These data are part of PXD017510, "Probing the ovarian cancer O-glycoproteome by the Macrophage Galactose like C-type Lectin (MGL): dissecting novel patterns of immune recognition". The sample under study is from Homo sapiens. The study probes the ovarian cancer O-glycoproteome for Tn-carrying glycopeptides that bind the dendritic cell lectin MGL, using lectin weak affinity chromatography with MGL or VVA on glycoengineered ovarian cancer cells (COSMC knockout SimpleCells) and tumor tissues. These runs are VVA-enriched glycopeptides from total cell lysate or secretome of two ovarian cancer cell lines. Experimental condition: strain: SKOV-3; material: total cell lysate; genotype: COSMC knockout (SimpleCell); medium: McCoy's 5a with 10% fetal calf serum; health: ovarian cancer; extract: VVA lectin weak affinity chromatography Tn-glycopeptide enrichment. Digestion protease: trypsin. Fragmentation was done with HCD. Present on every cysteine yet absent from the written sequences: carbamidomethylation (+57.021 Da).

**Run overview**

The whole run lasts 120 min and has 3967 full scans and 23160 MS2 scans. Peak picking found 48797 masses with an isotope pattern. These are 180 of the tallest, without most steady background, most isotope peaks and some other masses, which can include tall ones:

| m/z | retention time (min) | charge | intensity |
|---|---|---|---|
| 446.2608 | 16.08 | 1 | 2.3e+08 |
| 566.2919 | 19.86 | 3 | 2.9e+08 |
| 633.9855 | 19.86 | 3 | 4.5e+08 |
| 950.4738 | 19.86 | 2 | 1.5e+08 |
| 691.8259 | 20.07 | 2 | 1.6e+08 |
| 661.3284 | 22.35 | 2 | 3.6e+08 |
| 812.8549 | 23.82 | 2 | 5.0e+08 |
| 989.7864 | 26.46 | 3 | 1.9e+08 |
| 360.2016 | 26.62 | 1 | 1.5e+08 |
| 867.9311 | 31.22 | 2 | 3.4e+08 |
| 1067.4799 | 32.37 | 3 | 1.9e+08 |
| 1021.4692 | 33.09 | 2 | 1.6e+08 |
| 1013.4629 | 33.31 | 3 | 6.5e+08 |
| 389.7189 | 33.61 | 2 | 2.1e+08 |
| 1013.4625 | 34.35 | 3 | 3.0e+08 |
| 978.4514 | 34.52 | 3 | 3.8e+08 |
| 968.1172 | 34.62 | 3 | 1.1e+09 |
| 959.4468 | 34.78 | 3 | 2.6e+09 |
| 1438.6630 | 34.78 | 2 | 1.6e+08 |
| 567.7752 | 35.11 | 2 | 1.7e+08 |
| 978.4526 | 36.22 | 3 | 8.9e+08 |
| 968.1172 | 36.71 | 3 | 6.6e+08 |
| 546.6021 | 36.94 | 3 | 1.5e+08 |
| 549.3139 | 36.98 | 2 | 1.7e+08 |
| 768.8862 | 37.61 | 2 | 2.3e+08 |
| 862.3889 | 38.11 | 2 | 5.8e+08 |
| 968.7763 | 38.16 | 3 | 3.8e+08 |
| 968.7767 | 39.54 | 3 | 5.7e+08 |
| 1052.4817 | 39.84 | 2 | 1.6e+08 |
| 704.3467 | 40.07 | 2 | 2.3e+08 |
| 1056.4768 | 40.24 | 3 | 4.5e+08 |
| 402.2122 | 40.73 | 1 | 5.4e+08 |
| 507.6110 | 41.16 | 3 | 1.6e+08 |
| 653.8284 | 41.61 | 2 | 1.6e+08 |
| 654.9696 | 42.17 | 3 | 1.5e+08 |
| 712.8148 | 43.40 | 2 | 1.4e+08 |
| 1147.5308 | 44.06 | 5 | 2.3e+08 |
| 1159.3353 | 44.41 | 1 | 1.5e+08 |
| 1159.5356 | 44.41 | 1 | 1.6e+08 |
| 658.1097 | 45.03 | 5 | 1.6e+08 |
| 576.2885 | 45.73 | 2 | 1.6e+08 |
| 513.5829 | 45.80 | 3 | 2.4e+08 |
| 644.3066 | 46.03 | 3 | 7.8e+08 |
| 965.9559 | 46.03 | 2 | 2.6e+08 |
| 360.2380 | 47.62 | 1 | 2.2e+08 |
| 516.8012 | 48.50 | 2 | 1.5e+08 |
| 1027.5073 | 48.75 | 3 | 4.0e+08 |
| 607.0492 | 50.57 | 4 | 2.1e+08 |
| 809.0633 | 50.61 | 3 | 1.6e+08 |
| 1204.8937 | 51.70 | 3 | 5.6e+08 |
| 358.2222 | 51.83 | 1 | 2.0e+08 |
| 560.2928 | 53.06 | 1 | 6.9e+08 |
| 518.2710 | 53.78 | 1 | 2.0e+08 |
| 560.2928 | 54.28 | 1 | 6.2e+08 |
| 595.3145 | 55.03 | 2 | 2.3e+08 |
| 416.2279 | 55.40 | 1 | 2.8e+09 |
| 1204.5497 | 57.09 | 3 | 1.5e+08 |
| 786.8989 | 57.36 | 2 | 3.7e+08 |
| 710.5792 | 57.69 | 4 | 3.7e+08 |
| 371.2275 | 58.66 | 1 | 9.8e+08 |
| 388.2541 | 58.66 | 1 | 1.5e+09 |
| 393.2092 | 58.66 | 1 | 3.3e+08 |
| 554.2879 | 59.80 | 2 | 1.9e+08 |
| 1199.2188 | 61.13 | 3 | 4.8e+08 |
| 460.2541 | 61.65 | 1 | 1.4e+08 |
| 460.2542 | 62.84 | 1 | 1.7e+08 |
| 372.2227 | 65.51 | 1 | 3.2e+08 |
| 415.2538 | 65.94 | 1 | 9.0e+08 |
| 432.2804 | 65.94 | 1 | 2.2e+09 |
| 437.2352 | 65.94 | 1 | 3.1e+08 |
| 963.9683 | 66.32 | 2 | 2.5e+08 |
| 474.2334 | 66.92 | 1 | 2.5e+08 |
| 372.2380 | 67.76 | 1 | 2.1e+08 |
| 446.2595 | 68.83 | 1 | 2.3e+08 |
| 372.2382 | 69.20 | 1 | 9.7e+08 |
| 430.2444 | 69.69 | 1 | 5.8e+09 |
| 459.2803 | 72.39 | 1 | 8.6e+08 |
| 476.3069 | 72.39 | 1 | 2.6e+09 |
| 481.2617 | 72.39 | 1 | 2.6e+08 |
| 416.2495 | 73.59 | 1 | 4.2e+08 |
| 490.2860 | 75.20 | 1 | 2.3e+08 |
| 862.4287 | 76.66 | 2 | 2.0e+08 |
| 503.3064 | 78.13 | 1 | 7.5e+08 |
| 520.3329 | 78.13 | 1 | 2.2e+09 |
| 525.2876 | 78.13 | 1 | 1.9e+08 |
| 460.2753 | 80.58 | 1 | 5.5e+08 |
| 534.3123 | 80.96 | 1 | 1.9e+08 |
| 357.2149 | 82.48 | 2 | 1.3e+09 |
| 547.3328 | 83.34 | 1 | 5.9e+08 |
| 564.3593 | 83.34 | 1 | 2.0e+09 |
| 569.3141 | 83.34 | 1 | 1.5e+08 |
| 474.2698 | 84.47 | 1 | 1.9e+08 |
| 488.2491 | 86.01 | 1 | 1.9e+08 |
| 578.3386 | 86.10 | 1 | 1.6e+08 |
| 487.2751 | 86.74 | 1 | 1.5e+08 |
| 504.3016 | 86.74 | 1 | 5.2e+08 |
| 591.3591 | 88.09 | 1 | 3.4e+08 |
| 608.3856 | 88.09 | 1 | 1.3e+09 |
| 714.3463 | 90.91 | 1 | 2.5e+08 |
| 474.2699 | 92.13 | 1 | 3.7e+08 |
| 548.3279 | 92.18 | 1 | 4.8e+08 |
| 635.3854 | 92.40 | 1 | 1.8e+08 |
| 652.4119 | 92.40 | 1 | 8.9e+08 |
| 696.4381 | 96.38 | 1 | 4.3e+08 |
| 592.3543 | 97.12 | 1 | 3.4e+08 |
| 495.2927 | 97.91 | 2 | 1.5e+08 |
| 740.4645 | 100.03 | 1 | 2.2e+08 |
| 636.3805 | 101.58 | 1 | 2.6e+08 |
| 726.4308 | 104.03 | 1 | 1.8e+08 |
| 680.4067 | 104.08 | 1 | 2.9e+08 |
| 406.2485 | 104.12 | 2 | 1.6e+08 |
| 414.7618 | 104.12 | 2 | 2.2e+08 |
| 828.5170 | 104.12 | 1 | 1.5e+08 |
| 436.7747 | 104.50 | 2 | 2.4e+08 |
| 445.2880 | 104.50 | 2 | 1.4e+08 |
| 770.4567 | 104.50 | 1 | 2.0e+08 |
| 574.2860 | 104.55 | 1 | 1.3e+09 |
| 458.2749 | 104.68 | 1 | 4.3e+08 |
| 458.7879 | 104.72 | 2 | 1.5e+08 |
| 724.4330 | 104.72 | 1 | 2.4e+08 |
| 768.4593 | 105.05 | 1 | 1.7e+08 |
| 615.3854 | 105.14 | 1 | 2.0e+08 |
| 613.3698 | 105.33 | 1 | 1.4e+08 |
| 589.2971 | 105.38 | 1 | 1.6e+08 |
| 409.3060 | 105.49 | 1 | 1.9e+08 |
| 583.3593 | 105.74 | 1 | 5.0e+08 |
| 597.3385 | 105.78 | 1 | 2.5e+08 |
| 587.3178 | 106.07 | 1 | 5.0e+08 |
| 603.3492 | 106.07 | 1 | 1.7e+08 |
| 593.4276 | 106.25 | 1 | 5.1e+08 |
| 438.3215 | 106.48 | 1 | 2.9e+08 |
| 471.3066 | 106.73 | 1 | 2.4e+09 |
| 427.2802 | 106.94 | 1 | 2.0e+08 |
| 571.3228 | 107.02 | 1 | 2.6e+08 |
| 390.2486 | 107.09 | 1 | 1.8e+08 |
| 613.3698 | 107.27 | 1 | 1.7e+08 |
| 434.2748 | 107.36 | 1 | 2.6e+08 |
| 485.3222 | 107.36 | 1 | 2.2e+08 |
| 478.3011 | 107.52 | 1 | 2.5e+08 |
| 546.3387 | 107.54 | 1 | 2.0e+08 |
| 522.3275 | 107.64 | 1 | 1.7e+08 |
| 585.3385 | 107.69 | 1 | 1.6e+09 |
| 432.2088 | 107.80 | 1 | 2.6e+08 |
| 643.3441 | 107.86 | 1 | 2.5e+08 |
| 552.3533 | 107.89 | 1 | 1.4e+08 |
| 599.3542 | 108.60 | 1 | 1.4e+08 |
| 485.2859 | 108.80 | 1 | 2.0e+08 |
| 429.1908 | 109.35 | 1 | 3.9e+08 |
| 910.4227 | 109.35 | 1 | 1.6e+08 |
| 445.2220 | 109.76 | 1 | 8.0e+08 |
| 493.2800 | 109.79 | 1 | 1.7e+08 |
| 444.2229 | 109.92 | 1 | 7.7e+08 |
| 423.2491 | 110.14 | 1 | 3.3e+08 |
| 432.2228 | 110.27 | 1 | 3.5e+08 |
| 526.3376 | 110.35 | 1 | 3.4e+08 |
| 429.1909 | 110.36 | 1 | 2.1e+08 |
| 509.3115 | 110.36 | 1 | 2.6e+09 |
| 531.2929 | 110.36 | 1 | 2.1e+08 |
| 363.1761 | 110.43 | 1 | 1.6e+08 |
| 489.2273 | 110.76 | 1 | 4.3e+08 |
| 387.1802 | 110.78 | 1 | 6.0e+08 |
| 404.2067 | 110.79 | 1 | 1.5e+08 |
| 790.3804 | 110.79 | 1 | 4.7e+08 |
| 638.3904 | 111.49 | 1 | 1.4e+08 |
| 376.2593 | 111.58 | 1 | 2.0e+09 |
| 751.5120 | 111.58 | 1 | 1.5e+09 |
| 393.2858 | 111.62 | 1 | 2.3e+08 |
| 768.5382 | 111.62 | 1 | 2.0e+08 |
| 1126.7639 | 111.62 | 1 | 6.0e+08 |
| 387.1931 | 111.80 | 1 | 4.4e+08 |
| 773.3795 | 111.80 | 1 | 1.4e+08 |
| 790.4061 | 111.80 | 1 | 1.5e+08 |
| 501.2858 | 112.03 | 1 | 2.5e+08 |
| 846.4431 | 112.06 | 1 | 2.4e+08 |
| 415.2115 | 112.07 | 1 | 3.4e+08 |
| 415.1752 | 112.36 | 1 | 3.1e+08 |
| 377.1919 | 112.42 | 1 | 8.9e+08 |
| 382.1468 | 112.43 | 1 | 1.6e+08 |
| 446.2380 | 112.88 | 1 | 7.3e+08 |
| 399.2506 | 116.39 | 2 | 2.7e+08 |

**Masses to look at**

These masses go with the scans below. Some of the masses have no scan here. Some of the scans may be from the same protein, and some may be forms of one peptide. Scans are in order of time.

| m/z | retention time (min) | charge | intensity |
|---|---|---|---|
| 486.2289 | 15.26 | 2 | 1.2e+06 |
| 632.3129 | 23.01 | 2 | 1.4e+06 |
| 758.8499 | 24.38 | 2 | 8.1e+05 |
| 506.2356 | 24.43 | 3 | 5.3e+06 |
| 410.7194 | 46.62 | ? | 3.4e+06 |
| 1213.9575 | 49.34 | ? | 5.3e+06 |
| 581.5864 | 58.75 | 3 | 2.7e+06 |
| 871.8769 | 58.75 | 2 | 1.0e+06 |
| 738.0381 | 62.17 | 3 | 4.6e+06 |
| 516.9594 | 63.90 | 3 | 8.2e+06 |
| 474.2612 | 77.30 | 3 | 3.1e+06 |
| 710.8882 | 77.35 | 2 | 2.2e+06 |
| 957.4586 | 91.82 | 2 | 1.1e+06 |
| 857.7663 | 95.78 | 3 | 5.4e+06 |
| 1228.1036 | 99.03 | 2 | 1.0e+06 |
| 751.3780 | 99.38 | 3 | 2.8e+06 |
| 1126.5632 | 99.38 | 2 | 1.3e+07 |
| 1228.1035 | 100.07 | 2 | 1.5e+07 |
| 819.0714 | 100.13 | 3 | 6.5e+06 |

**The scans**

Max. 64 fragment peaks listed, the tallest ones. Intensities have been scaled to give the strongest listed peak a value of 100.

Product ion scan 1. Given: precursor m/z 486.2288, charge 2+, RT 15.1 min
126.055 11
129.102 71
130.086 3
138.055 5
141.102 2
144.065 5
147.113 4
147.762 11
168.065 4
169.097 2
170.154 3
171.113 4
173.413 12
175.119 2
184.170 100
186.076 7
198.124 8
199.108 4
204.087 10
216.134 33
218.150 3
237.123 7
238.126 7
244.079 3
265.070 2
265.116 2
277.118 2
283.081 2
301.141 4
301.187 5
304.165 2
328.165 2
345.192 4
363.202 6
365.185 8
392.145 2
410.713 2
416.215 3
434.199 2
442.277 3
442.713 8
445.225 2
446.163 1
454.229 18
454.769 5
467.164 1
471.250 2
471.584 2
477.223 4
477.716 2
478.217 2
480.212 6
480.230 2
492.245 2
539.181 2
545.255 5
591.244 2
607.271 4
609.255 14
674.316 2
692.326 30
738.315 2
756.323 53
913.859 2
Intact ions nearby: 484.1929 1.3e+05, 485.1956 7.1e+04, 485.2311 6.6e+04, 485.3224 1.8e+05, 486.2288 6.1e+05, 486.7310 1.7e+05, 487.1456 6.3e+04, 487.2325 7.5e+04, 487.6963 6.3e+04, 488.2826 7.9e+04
Peptide call: SKFEDM[Oxidation]AK - very strong, 98%
From: High mobility group protein B2 (HMGB2, P26583)
Ion assignments:
| m/z | ion |
|---|---|
| 129.10 | y(1)-18 |
| 130.09 | y(1)-17 |
| 147.11 | y(1) |
| 198.12 | b(2)-18 |
| 199.11 | b(2)-17 |
| 216.13 | b(2) |
| 218.15 | y(2) |
| 301.19 | y(3)-64 |
| 345.19 | b(3)-18 |
| 363.20 | b(3) |
| 365.19 | y(3) |
| 392.15 | internal-FED |
| 410.71 | y(7)-64^2 |
| 416.22 | y(4)-64 |
| 434.20 | y(7)-17^2 |
| 442.71 | y(7)^2 |
| 454.23 | precursor-64^2 |
| 477.22 | precursor-18^2 |
| 477.72 | precursor-17^2 |
| 480.21 | y(4) |
| 492.25 | b(4) |
| 539.18 | internal-FEDM[Oxidation] |
| 545.26 | y(5)-64 |
| 591.24 | y(5)-18 |
| 607.27 | b(5) |
| 609.26 | y(5) |
| 692.33 | y(6)-64 |
| 738.32 | y(6)-18 |
| 756.32 | y(6) |

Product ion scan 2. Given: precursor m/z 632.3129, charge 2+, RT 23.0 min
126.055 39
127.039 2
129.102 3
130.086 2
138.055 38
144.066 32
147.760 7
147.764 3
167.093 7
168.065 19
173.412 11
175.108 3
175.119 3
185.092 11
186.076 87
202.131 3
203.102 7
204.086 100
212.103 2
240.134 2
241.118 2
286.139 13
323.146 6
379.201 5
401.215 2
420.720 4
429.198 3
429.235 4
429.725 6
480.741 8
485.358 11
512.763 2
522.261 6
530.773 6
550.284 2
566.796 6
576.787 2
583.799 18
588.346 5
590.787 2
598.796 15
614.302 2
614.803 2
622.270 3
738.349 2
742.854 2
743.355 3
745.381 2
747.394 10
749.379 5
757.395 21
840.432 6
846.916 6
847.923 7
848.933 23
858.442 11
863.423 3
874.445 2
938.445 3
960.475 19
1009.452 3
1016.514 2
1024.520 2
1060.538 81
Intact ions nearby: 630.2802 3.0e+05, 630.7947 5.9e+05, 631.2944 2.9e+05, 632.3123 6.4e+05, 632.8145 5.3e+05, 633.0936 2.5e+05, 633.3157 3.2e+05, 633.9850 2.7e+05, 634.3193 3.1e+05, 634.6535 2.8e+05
Peptide call: no peptide assigned

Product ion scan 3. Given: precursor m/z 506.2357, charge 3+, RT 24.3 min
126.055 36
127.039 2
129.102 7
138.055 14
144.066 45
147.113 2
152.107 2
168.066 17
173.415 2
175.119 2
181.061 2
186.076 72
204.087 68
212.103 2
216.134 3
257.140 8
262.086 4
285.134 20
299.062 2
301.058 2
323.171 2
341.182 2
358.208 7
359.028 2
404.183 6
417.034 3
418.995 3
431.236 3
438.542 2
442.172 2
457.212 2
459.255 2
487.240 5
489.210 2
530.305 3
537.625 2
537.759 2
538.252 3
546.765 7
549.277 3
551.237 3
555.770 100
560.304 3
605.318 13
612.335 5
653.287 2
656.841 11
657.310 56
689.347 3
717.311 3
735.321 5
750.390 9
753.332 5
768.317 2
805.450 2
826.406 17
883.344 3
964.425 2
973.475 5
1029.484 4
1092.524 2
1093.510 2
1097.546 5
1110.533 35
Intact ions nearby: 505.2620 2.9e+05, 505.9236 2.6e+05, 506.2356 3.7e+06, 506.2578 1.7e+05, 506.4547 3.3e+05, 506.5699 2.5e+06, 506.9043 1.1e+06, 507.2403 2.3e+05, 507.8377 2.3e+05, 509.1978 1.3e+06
Peptide call: HFHETTPNK and O-linked sugar of composition HexNAc2 (+406.159 Da), position not fixed by the fragments - strong, 90%
From: Complement decay-accelerating factor (CD55, P08174)
Ion assignments:
| m/z | ion |
|---|---|
| 129.10 | y(1)-18 |
| 138.06 | ox HexNAc fragment |
| 144.07 | ox HexNAc fragment |
| 147.11 | y(1) |
| 168.07 | ox HexNAc-2H2O |
| 186.08 | ox HexNAc-H2O |
| 204.09 | ox HexNAc |
| 212.10 | internal-PN |
| 257.14 | a(2) |
| 285.13 | b(2) |
| 341.18 | y(3)-17 |
| 358.21 | y(3) |
| 404.18 | b(3)-18 |
| 438.54 | Y1^3 |
| 459.26 | y(4) |
| 487.24 | y(8)^2 |
| 551.24 | b(4) |
| 555.77 | Y0^2 |
| 560.30 | y(5) |
| 657.31 | Y1^2 |
| 689.35 | y(6) |
| 735.32 | b(6)-18 |
| 753.33 | b(6) |
| 826.41 | y(7) |
| 964.43 | b(8) |
| 973.48 | y(8) |
| 1110.53 | Y0 |

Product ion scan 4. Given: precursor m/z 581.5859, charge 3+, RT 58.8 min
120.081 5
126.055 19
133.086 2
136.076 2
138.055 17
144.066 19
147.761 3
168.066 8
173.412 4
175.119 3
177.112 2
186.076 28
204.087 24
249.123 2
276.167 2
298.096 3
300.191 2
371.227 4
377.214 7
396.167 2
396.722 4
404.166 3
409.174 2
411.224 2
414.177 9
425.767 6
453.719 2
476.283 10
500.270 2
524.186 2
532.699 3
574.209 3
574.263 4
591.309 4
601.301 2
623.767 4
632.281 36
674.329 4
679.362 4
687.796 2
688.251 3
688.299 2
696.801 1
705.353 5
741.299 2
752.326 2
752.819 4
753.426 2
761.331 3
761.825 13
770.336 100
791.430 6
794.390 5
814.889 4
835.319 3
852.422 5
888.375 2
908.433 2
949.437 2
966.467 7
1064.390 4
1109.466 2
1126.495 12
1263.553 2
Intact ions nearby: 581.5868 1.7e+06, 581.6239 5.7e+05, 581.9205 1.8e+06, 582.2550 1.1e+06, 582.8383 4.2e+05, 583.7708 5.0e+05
Peptide call: FEHCNFNDVTTR with O-linked sugar of composition HexNAc1 (+203.079 Da); the site is not settled - strong, 90%
From: CD59 glycoprotein (CD59, P13987)
Ion assignments:
| m/z | ion |
|---|---|
| 120.08 | F immonium |
| 138.06 | ox HexNAc fragment |
| 144.07 | ox HexNAc fragment |
| 168.07 | ox HexNAc-2H2O |
| 175.12 | y(1) |
| 186.08 | ox HexNAc-H2O |
| 204.09 | ox HexNAc |
| 249.12 | a(2) |
| 276.17 | y(2) |
| 298.10 | internal-HC |
| 377.21 | y(3) |
| 396.17 | b(3)-18 |
| 414.18 | b(3) |
| 476.28 | y(4) |
| 524.19 | b(8)-17^2 |
| 532.70 | b(8)^2 |
| 574.21 | b(4) |
| 591.31 | y(5) |
| 623.77 | y(10)-17^2 |
| 632.28 | y(10)^2 |
| 687.80 | y(11)-18^2 |
| 688.25 | b(5) |
| 688.30 | y(11)-18^2 isotope |
| 696.80 | y(11)^2 |
| 705.35 | y(6) |
| 770.34 | Y0^2 |
| 835.32 | b(6) |
| 852.42 | y(7) |
| 949.44 | y(8)-17 |
| 966.47 | y(8) |
| 1064.39 | b(8) |
| 1109.47 | y(9)-17 |
| 1126.50 | y(9) |
| 1263.55 | y(10) |

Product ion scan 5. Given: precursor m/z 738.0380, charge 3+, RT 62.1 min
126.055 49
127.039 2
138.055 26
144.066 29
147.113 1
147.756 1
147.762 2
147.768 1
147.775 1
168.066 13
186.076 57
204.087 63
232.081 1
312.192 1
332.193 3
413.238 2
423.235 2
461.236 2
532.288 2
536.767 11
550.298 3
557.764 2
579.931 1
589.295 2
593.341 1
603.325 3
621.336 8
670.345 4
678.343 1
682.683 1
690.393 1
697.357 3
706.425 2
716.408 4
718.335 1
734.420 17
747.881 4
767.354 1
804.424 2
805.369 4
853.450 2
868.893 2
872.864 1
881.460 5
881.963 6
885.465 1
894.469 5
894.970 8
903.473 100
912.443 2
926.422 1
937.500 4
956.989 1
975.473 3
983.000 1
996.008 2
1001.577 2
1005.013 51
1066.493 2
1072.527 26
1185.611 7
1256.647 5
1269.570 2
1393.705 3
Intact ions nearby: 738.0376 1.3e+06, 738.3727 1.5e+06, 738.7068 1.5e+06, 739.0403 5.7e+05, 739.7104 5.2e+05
Peptide call: TPLTHALPGLSEQEGQK and O-linked sugar of composition HexNAc2 (+406.159 Da), position not fixed by the fragments - strong, 90%
From: Glypican-1 (GPC1, P35052)
Ion assignments:
| m/z | ion |
|---|---|
| 138.06 | ox HexNAc fragment |
| 144.07 | ox HexNAc fragment |
| 147.11 | y(1) |
| 168.07 | ox HexNAc-2H2O |
| 186.08 | ox HexNAc-H2O |
| 204.09 | ox HexNAc |
| 312.19 | b(3) |
| 332.19 | y(3) |
| 413.24 | b(4) |
| 423.24 | internal-LTHA |
| 461.24 | y(4) |
| 532.29 | b(5)-18 |
| 536.77 | y(10)^2 |
| 550.30 | b(5) |
| 589.30 | y(5) |
| 593.34 | a(6) |
| 603.33 | b(6)-18 |
| 621.34 | b(6) |
| 670.35 | Y1^3 |
| 697.36 | y(13)^2 |
| 706.43 | a(7) |
| 716.41 | b(7)-18 |
| 718.34 | y(6) |
| 734.42 | b(7) |
| 747.88 | y(14)^2 |
| 804.42 | y(15)^2 |
| 805.37 | y(7) |
| 903.47 | Y0^2 |
| 975.47 | y(9) |
| 1001.58 | b(10) |
| 1005.01 | Y1^2 |
| 1072.53 | y(10) |
| 1185.61 | y(11) |
| 1256.65 | y(12) |
| 1393.71 | y(13) |

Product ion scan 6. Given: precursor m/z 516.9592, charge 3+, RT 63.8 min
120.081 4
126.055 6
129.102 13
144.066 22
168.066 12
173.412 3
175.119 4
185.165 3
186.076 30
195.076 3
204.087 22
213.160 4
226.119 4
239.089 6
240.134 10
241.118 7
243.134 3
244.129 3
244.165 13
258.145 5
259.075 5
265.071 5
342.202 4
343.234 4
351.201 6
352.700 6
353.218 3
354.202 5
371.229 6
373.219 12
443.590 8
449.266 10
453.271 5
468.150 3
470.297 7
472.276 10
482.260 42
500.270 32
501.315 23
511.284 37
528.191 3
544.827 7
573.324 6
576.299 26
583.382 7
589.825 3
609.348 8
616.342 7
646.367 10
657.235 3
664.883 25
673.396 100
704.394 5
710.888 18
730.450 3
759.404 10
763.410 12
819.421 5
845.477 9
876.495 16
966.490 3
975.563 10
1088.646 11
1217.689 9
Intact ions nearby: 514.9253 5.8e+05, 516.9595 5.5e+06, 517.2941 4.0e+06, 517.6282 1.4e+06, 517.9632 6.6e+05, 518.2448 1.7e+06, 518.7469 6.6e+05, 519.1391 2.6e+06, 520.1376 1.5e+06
Peptide call: KEIVLFDKPT[HexNAc]R - strong, 85%
From: Divergent protein kinase domain 1A (DIPK1A, Q5T7M9)
Ion assignments:
| m/z | ion |
|---|---|
| 120.08 | F immonium |
| 175.12 | y(1) |
| 240.13 | b(2)-18 |
| 241.12 | b(2)-17 |
| 258.15 | b(2) |
| 342.20 | internal-EIV |
| 343.23 | a(3) |
| 352.70 | y(4)^2 |
| 353.22 | b(3)-18 |
| 354.20 | b(3)-17 |
| 371.23 | b(3) |
| 453.27 | b(4)-17 |
| 470.30 | b(4) |
| 511.28 | precursor-17^3 |
| 576.30 | y(3) |
| 583.38 | b(5) |
| 589.83 | y(8)^2 |
| 646.37 | y(9)^2 |
| 704.39 | y(4) |
| 710.89 | y(10)^2 |
| 730.45 | b(6) |
| 819.42 | y(5) |
| 845.48 | b(7) |
| 966.49 | y(6) |

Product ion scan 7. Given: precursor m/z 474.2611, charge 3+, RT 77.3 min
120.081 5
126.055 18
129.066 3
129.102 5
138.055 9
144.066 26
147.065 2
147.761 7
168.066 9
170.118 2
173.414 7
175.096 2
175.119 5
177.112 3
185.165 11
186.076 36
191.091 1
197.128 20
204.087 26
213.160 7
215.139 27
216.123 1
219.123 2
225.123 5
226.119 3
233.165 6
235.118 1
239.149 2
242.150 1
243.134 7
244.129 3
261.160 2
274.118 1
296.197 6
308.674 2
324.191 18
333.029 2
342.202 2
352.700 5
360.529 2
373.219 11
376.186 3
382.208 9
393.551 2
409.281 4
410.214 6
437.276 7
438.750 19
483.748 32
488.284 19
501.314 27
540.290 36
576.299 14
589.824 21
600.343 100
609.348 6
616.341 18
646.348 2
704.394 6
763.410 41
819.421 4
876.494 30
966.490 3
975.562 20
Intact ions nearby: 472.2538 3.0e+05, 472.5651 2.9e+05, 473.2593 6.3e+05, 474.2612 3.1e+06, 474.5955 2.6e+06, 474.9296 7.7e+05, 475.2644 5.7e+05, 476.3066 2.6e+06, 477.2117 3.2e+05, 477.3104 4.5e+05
Peptide call: EIVLFDKPT[Glycan:O-HexNAc1]R - strong, 90%
From: Divergent protein kinase domain 1A (DIPK1A, Q5T7M9) (or a close relative)
Ion assignments:
| m/z | ion |
|---|---|
| 120.08 | F immonium |
| 138.06 | ox HexNAc fragment |
| 144.07 | ox HexNAc fragment |
| 168.07 | ox HexNAc-2H2O |
| 175.12 | y(1) |
| 185.17 | internal-IV-28 |
| 186.08 | ox HexNAc-H2O |
| 204.09 | ox HexNAc |
| 213.16 | internal-IV |
| 215.14 | a(2) |
| 225.12 | b(2)-18 |
| 233.17 | internal-LF-28 |
| 243.13 | b(2) |
| 244.13 | internal-DK |
| 261.16 | internal-LF |
| 308.67 | y(5)^2 |
| 324.19 | b(3)-18 |
| 342.20 | b(3) |
| 373.22 | y(3) |
| 376.19 | internal-LFD |
| 382.21 | y(6)^2 |
| 437.28 | b(4)-18 |
| 438.75 | y(7)^2 |
| 488.28 | y(8)^2 |
| 501.31 | y(4) |
| 609.35 | Y0^2 |
| 616.34 | y(5) |
| 763.41 | y(6) |
| 876.49 | y(7) |
| 975.56 | y(8) |

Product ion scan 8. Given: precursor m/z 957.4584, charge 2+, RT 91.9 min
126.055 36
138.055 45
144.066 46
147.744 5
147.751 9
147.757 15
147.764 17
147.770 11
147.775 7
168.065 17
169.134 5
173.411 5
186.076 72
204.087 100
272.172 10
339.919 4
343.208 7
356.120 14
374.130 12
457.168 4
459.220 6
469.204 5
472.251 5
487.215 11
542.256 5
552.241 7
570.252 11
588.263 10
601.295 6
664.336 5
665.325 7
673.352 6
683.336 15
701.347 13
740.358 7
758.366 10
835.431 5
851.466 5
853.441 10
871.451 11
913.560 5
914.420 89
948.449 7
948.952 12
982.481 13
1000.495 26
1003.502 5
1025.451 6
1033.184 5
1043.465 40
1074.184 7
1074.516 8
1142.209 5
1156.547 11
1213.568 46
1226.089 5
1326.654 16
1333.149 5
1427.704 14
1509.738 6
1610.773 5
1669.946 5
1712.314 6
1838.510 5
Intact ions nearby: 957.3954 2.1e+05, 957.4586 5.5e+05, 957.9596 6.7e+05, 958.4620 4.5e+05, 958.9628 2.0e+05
Peptide call: SGGGDLTLGLEPSEEEAPR - very strong, 99%
From: Receptor tyrosine-protein kinase erbB-2 (ERBB2, P04626)
Ion assignments:
| m/z | ion |
|---|---|
| 272.17 | y(2) |
| 343.21 | y(3) |
| 356.12 | b(5)-18 |
| 374.13 | b(5) |
| 459.22 | a(6) |
| 469.20 | b(6)-18 |
| 472.25 | y(4) |
| 487.22 | b(6) |
| 570.25 | b(7)-18 |
| 588.26 | b(7) |
| 601.30 | y(5) |
| 673.35 | a(8) |
| 683.34 | b(8)-18 |
| 701.35 | b(8) |
| 740.36 | b(9)-18 |
| 758.37 | b(9) |
| 853.44 | b(10)-18 |
| 871.45 | b(10) |
| 914.42 | y(8) |
| 948.45 | precursor-18^2 |
| 948.95 | precursor-17^2 |
| 982.48 | b(11)-18 |
| 1000.50 | b(11) |
| 1025.45 | y(9)-18 |
| 1043.47 | y(9) |
| 1156.55 | y(10) |
| 1213.57 | y(11) |
| 1326.65 | y(12) |
| 1427.70 | y(13) |

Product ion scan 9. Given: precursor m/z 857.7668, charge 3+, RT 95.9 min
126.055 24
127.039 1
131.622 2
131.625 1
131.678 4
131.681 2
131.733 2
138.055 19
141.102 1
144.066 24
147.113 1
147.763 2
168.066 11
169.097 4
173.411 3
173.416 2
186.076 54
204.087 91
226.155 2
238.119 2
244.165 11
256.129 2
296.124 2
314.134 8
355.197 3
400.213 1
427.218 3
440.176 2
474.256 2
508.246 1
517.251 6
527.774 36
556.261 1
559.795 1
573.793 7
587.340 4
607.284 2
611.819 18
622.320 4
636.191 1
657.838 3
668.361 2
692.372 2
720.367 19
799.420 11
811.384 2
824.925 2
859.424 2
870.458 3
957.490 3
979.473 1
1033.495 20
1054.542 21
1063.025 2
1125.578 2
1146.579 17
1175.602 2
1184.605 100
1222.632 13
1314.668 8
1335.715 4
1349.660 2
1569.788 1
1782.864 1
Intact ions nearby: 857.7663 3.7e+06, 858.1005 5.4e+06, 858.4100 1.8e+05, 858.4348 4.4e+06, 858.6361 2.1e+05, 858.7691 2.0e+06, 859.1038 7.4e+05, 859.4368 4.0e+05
Peptide call: YRSEALPTDLPAPSAPDLTEPK with O-linked sugar of composition HexNAc1 (+203.079 Da) (unlocalised) - strong, 90%
From: Glucosidase 2 subunit beta (PRKCSH, P14314)
Ion assignments:
| m/z | ion |
|---|---|
| 138.06 | ox HexNAc fragment |
| 141.10 | internal-PA-28 |
| 144.07 | ox HexNAc fragment |
| 147.11 | y(1) |
| 168.07 | ox HexNAc-2H2O |
| 169.10 | internal-PA |
| 186.08 | ox HexNAc-H2O |
| 204.09 | ox HexNAc |
| 226.16 | y(2)-18 |
| 238.12 | internal-APS-18 |
| 244.17 | y(2) |
| 256.13 | internal-APS |
| 296.12 | internal-PTD-18 |
| 314.13 | internal-PTD |
| 355.20 | y(3)-18 |
| 400.21 | y(7)^2 |
| 427.22 | y(8)-17^2 |
| 474.26 | y(4) |
| 508.25 | b(9)-18^2 |
| 517.25 | b(9)^2 |
| 527.77 | y(10)^2 |
| 556.26 | internal-PDLTE |
| 573.79 | b(10)^2 |
| 587.34 | y(5) |
| 607.28 | b(5) |
| 611.82 | y(12)^2 |
| 622.32 | b(11)^2 |
| 657.84 | b(12)^2 |
| 668.36 | y(13)^2 |
| 692.37 | a(6) |
| 720.37 | b(6) |
| 799.42 | y(7) |
| 824.93 | y(16)^2 |
| 870.46 | y(8) |
| 957.49 | y(9) |
| 1033.50 | b(9) |
| 1054.54 | y(10) |
| 1063.03 | b(20)^2 |
| 1125.58 | y(11) |
| 1146.58 | b(10) |
| 1184.61 | Y0^2 |
| 1222.63 | y(12) |
| 1314.67 | b(12) |
| 1335.72 | y(13) |
| 1569.79 | b(15) |

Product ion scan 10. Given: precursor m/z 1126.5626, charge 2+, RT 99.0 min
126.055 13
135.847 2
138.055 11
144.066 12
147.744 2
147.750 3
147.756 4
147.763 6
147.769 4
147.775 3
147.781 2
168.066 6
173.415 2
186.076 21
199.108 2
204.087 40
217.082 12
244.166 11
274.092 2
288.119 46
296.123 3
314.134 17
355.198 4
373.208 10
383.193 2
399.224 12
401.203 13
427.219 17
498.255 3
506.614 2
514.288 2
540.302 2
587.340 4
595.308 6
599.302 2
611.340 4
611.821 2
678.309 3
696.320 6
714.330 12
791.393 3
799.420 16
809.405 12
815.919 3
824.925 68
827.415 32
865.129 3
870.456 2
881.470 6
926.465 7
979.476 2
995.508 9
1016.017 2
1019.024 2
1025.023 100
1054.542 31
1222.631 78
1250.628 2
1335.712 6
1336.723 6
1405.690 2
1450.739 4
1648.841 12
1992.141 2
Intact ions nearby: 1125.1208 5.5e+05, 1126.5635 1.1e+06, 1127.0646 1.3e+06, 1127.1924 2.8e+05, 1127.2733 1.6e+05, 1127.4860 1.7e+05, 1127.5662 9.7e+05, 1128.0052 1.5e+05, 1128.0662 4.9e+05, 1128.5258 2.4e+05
Peptide call: SEALPTDLPAPSAPDLTEPK + O-linked sugar of composition HexNAc1 (+203.079 Da) (site open) - strong, 90%
From: Glucosidase 2 subunit beta (PRKCSH, P14314)
Ion assignments:
| m/z | ion |
|---|---|
| 138.06 | ox HexNAc fragment |
| 144.07 | ox HexNAc fragment |
| 168.07 | ox HexNAc-2H2O |
| 186.08 | ox HexNAc-H2O |
| 199.11 | internal-PT |
| 204.09 | ox HexNAc |
| 217.08 | b(2) |
| 244.17 | y(2) |
| 288.12 | b(3) |
| 296.12 | internal-PTD-18 |
| 314.13 | internal-PTD |
| 355.20 | y(3)-18 |
| 373.21 | y(3) |
| 383.19 | b(4)-18 |
| 401.20 | b(4) |
| 427.22 | internal-LPTD |
| 498.26 | b(5) |
| 587.34 | y(5) |
| 595.31 | internal-PTDLPA |
| 599.30 | b(6) |
| 611.82 | y(12)^2 |
| 696.32 | b(7)-18 |
| 714.33 | b(7) |
| 799.42 | y(7) |
| 809.41 | b(8)-18 |
| 815.92 | y(16)-18^2 |
| 824.93 | y(16)^2 |
| 827.42 | b(8) |
| 870.46 | y(8) |
| 881.47 | y(17)^2 |
| 995.51 | b(10) |
| 1025.02 | Y0^2 |
| 1054.54 | y(10) |
| 1222.63 | y(12) |
| 1250.63 | b(13) |
| 1335.71 | y(13) |
| 1336.72 | y(13) isotope |
| 1450.74 | y(14) |
| 1648.84 | y(16) |

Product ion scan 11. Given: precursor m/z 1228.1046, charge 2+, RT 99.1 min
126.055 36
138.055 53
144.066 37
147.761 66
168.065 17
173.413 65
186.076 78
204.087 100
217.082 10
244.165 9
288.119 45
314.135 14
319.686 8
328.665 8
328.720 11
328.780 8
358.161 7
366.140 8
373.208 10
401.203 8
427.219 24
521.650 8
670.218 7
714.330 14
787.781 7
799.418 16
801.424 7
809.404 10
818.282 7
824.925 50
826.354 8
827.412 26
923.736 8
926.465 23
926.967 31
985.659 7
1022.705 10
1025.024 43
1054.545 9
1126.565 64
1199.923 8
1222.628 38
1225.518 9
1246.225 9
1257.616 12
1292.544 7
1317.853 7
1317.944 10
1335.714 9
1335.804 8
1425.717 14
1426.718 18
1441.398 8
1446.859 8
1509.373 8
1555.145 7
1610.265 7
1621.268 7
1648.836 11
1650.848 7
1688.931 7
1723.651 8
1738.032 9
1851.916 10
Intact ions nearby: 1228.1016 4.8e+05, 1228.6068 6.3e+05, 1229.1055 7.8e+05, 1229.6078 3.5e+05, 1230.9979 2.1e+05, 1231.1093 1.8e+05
Peptide call: unknown

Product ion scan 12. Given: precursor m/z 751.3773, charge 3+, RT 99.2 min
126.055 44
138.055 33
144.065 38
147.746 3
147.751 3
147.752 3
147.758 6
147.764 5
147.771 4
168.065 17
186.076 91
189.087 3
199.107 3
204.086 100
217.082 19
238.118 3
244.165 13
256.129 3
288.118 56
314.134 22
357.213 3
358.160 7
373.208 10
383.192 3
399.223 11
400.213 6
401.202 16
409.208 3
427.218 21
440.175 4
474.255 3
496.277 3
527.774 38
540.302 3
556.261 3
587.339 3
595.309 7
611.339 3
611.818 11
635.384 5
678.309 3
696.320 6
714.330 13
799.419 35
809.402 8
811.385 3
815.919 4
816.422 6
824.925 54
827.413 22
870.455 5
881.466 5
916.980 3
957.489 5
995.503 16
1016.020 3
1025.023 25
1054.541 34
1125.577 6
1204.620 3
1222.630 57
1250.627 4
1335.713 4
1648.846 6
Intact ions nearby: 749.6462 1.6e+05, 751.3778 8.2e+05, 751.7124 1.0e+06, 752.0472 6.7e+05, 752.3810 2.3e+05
Peptide call: SEALPTDLPAPSAPDLTEPK, carrying O-linked sugar of composition HexNAc1 (+203.079 Da) at an undetermined site - strong, 90%
From: Glucosidase 2 subunit beta (PRKCSH, P14314)
Ion assignments:
| m/z | ion |
|---|---|
| 138.06 | ox HexNAc fragment |
| 144.07 | ox HexNAc fragment |
| 168.07 | ox HexNAc-2H2O |
| 186.08 | ox HexNAc-H2O |
| 189.09 | a(2) |
| 199.11 | internal-PT |
| 204.09 | ox HexNAc |
| 217.08 | b(2) |
| 238.12 | internal-APS-18 |
| 244.17 | y(2) |
| 256.13 | internal-APS |
| 288.12 | b(3) |
| 314.13 | internal-PTD |
| 373.21 | y(3) |
| 383.19 | b(4)-18 |
| 400.21 | y(7)^2 |
| 401.20 | b(4) |
| 427.22 | y(8)-17^2 |
| 474.26 | y(4) |
| 527.77 | y(10)^2 |
| 556.26 | internal-PDLTE |
| 587.34 | y(5) |
| 595.31 | internal-PTDLPA |
| 611.82 | y(12)^2 |
| 696.32 | b(7)-18 |
| 714.33 | b(7) |
| 799.42 | y(7) |
| 809.40 | b(8)-18 |
| 815.92 | y(16)-18^2 |
| 816.42 | y(16)-18^2 isotope |
| 824.93 | y(16)^2 |
| 827.41 | b(8) |
| 870.46 | y(8) |
| 881.47 | y(17)^2 |
| 916.98 | y(18)^2 |
| 957.49 | y(9) |
| 995.50 | b(10) |
| 1025.02 | Y0^2 |
| 1054.54 | y(10) |
| 1125.58 | y(11) |
| 1204.62 | y(12)-18 |
| 1222.63 | y(12) |
| 1250.63 | b(13) |
| 1335.71 | y(13) |
| 1648.85 | y(16) |

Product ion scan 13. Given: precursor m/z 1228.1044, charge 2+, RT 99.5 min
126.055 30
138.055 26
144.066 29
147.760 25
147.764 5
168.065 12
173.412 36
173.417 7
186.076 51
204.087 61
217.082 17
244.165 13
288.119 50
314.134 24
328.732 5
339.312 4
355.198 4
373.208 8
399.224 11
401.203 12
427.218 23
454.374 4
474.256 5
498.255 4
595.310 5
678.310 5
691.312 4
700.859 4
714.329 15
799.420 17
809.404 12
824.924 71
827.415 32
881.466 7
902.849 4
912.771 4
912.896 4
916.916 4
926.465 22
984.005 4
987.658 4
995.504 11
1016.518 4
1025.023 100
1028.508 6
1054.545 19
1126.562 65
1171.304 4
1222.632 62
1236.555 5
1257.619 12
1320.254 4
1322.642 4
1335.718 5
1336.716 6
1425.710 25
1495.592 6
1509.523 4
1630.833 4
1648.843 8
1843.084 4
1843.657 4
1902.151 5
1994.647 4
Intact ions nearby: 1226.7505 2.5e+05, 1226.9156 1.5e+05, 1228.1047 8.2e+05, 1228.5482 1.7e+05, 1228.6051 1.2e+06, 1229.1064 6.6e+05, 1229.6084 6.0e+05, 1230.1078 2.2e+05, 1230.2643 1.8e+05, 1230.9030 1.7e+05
Peptide call: SEALPTDLPAPSAPDLTEPK with O-linked sugar of composition HexNAc2 (+406.159 Da) (unlocalised) - strong, 90%
From: Glucosidase 2 subunit beta (PRKCSH, P14314)
Ion assignments:
| m/z | ion |
|---|---|
| 138.06 | ox HexNAc fragment |
| 144.07 | ox HexNAc fragment |
| 168.07 | ox HexNAc-2H2O |
| 186.08 | ox HexNAc-H2O |
| 204.09 | ox HexNAc |
| 217.08 | b(2) |
| 244.17 | y(2) |
| 288.12 | b(3) |
| 314.13 | internal-PTD |
| 355.20 | y(3)-18 |
| 373.21 | y(3) |
| 401.20 | b(4) |
| 427.22 | internal-LPTD |
| 474.26 | y(4) |
| 498.26 | b(5) |
| 595.31 | internal-PTDLPA |
| 714.33 | b(7) |
| 799.42 | y(7) |
| 809.40 | b(8)-18 |
| 824.92 | y(16)^2 |
| 827.42 | b(8) |
| 881.47 | y(17)^2 |
| 995.50 | b(10) |
| 1025.02 | Y0^2 |
| 1054.55 | y(10) |
| 1126.56 | Y1^2 |
| 1222.63 | y(12) |
| 1335.72 | y(13) |
| 1336.72 | y(13) isotope |
| 1630.83 | y(16)-18 |
| 1648.84 | y(16) |

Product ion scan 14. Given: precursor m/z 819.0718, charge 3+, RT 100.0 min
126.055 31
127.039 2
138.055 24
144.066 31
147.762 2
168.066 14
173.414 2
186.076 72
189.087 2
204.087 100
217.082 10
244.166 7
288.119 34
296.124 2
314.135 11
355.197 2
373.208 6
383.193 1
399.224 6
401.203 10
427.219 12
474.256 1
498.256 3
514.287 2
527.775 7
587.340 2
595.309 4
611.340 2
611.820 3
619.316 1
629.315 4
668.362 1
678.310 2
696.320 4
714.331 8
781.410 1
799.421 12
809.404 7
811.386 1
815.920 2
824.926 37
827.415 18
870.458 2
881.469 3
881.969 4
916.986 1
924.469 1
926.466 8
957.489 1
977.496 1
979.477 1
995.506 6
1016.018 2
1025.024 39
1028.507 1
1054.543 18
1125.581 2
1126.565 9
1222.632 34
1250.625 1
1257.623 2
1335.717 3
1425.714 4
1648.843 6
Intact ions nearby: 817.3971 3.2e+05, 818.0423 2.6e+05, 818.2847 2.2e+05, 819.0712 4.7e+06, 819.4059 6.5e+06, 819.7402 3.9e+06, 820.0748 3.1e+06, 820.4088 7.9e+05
Peptide call: SEALPTDLPAPSAPDLTEPK plus O-linked sugar of composition HexNAc2 (+406.159 Da), site not determined - strong, 90%
From: Glucosidase 2 subunit beta (PRKCSH, P14314)
Ion assignments:
| m/z | ion |
|---|---|
| 138.06 | ox HexNAc fragment |
| 144.07 | ox HexNAc fragment |
| 168.07 | ox HexNAc-2H2O |
| 186.08 | ox HexNAc-H2O |
| 189.09 | a(2) |
| 204.09 | ox HexNAc |
| 217.08 | b(2) |
| 244.17 | y(2) |
| 288.12 | b(3) |
| 296.12 | internal-PTD-18 |
| 314.14 | internal-PTD |
| 355.20 | y(3)-18 |
| 373.21 | y(3) |
| 383.19 | b(4)-18 |
| 401.20 | b(4) |
| 427.22 | y(8)-17^2 |
| 474.26 | y(4) |
| 498.26 | b(5) |
| 527.78 | y(10)^2 |
| 587.34 | y(5) |
| 595.31 | internal-PTDLPA |
| 611.82 | y(12)^2 |
| 668.36 | y(13)^2 |
| 696.32 | b(7)-18 |
| 714.33 | b(7) |
| 781.41 | y(7)-18 |
| 799.42 | y(7) |
| 809.40 | b(8)-18 |
| 815.92 | y(16)-18^2 |
| 824.93 | y(16)^2 |
| 827.42 | b(8) |
| 870.46 | y(8) |
| 881.47 | y(17)^2 |
| 881.97 | y(17)^2 isotope |
| 916.99 | y(18)^2 |
| 924.47 | b(9) |
| 957.49 | y(9) |
| 977.50 | b(10)-18 |
| 995.51 | b(10) |
| 1025.02 | Y0^2 |
| 1054.54 | y(10) |
| 1125.58 | y(11) |
| 1126.57 | Y1^2 |
| 1222.63 | y(12) |
| 1250.63 | b(13) |
| 1335.72 | y(13) |
| 1648.84 | y(16) |

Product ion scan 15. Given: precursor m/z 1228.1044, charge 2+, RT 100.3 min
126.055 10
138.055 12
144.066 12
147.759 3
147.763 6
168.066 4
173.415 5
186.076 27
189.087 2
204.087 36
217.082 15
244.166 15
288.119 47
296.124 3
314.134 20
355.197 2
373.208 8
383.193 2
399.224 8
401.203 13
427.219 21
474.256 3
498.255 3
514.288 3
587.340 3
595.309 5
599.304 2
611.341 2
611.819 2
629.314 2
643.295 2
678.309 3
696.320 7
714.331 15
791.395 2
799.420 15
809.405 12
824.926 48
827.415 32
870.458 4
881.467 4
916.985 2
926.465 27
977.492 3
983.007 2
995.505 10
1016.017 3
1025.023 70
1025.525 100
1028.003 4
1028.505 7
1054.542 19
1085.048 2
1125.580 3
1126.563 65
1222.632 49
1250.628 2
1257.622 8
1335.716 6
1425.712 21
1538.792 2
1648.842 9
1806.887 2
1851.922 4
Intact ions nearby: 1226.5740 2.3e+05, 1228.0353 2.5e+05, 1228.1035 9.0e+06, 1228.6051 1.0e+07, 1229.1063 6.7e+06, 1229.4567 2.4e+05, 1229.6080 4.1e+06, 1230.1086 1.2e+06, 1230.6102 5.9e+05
Peptide call: SEALPTDLPAPSAPDLTEPK plus O-linked sugar of composition HexNAc2 (+406.159 Da), site not determined - strong, 90%
From: Glucosidase 2 subunit beta (PRKCSH, P14314)
Ion assignments:
| m/z | ion |
|---|---|
| 138.06 | ox HexNAc fragment |
| 144.07 | ox HexNAc fragment |
| 168.07 | ox HexNAc-2H2O |
| 186.08 | ox HexNAc-H2O |
| 189.09 | a(2) |
| 204.09 | ox HexNAc |
| 217.08 | b(2) |
| 244.17 | y(2) |
| 288.12 | b(3) |
| 296.12 | internal-PTD-18 |
| 314.13 | internal-PTD |
| 355.20 | y(3)-18 |
| 373.21 | y(3) |
| 383.19 | b(4)-18 |
| 401.20 | b(4) |
| 427.22 | internal-LPTD |
| 474.26 | y(4) |
| 498.26 | b(5) |
| 587.34 | y(5) |
| 595.31 | internal-PTDLPA |
| 599.30 | b(6) |
| 611.82 | y(12)^2 |
| 696.32 | b(7)-18 |
| 714.33 | b(7) |
| 799.42 | y(7) |
| 809.41 | b(8)-18 |
| 824.93 | y(16)^2 |
| 827.42 | b(8) |
| 870.46 | y(8) |
| 881.47 | y(17)^2 |
| 916.99 | y(18)^2 |
| 977.49 | b(10)-18 |
| 995.51 | b(10) |
| 1025.02 | Y0^2 |
| 1025.53 | Y0^2 isotope |
| 1054.54 | y(10) |
| 1125.58 | y(11) |
| 1126.56 | Y1^2 |
| 1222.63 | y(12) |
| 1250.63 | b(13) |
| 1335.72 | y(13) |
| 1648.84 | y(16) |

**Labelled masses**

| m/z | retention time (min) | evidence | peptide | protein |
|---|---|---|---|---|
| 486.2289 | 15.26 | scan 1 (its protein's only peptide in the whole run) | SKFEDM[Oxidation]AK | HMGB2 (rests on one peptide) |
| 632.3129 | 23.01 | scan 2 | unassigned | - |
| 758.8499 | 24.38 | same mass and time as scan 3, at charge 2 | HFHETTPNK plus O-linked sugar of composition HexNAc2 (+406.159 Da), site not determined | CD55 |
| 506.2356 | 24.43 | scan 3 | HFHETTPNK, carrying O-linked sugar of composition HexNAc2 (+406.159 Da) at an undetermined site | CD55 |
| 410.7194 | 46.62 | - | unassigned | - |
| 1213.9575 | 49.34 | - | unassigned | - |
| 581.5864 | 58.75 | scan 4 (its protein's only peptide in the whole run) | FEHCNFNDVTTR and O-linked sugar of composition HexNAc1 (+203.079 Da), position not fixed by the fragments | CD59 (rests on one peptide) |
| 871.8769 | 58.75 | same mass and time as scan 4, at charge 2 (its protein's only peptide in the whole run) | FEHCNFNDVTTR, carrying O-linked sugar of composition HexNAc1 (+203.079 Da) at an undetermined site | CD59 (rests on one peptide) |
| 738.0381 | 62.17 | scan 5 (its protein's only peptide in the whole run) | TPLTHALPGLSEQEGQK with O-linked sugar of composition HexNAc2 (+406.159 Da) (unlocalised) | GPC1 (rests on one peptide) |
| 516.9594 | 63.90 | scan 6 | KEIVLFDKPT[HexNAc]R | DIPK1A |
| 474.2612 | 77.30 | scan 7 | EIVLFDKPT[Glycan:O-HexNAc1]R | DIPK1A (or a close relative) |
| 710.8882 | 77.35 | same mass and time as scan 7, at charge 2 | EIVLFDKPT[Glycan:O-HexNAc1]R | DIPK1A (or a close relative) |
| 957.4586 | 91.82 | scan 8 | SGGGDLTLGLEPSEEEAPR | ERBB2 |
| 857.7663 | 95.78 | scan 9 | YRSEALPTDLPAPSAPDLTEPK + O-linked sugar of composition HexNAc1 (+203.079 Da) (site open) | PRKCSH |
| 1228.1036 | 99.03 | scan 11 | unassigned | - |
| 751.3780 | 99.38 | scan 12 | SEALPTDLPAPSAPDLTEPK + O-linked sugar of composition HexNAc1 (+203.079 Da) (site open) | PRKCSH |
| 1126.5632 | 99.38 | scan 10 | SEALPTDLPAPSAPDLTEPK + O-linked sugar of composition HexNAc1 (+203.079 Da) (site open) | PRKCSH |
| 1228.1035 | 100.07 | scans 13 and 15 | SEALPTDLPAPSAPDLTEPK, carrying O-linked sugar of composition HexNAc2 (+406.159 Da) at an undetermined site | PRKCSH |
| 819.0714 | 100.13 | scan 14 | SEALPTDLPAPSAPDLTEPK plus O-linked sugar of composition HexNAc2 (+406.159 Da), site not determined | PRKCSH |

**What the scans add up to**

- Scans 6 and 7: 2 peptides of Divergent protein kinase domain 1A (DIPK1A, Q5T7M9). These scans cover residues 132-142 of its 428 residues. 1 of the peptides could also come from a close relative.
- Scans 9, 10, 12, 13, 14 and 15: 2 peptides of Glucosidase 2 subunit beta (PRKCSH, P14314). These scans cover residues 280-301 of its 528 residues.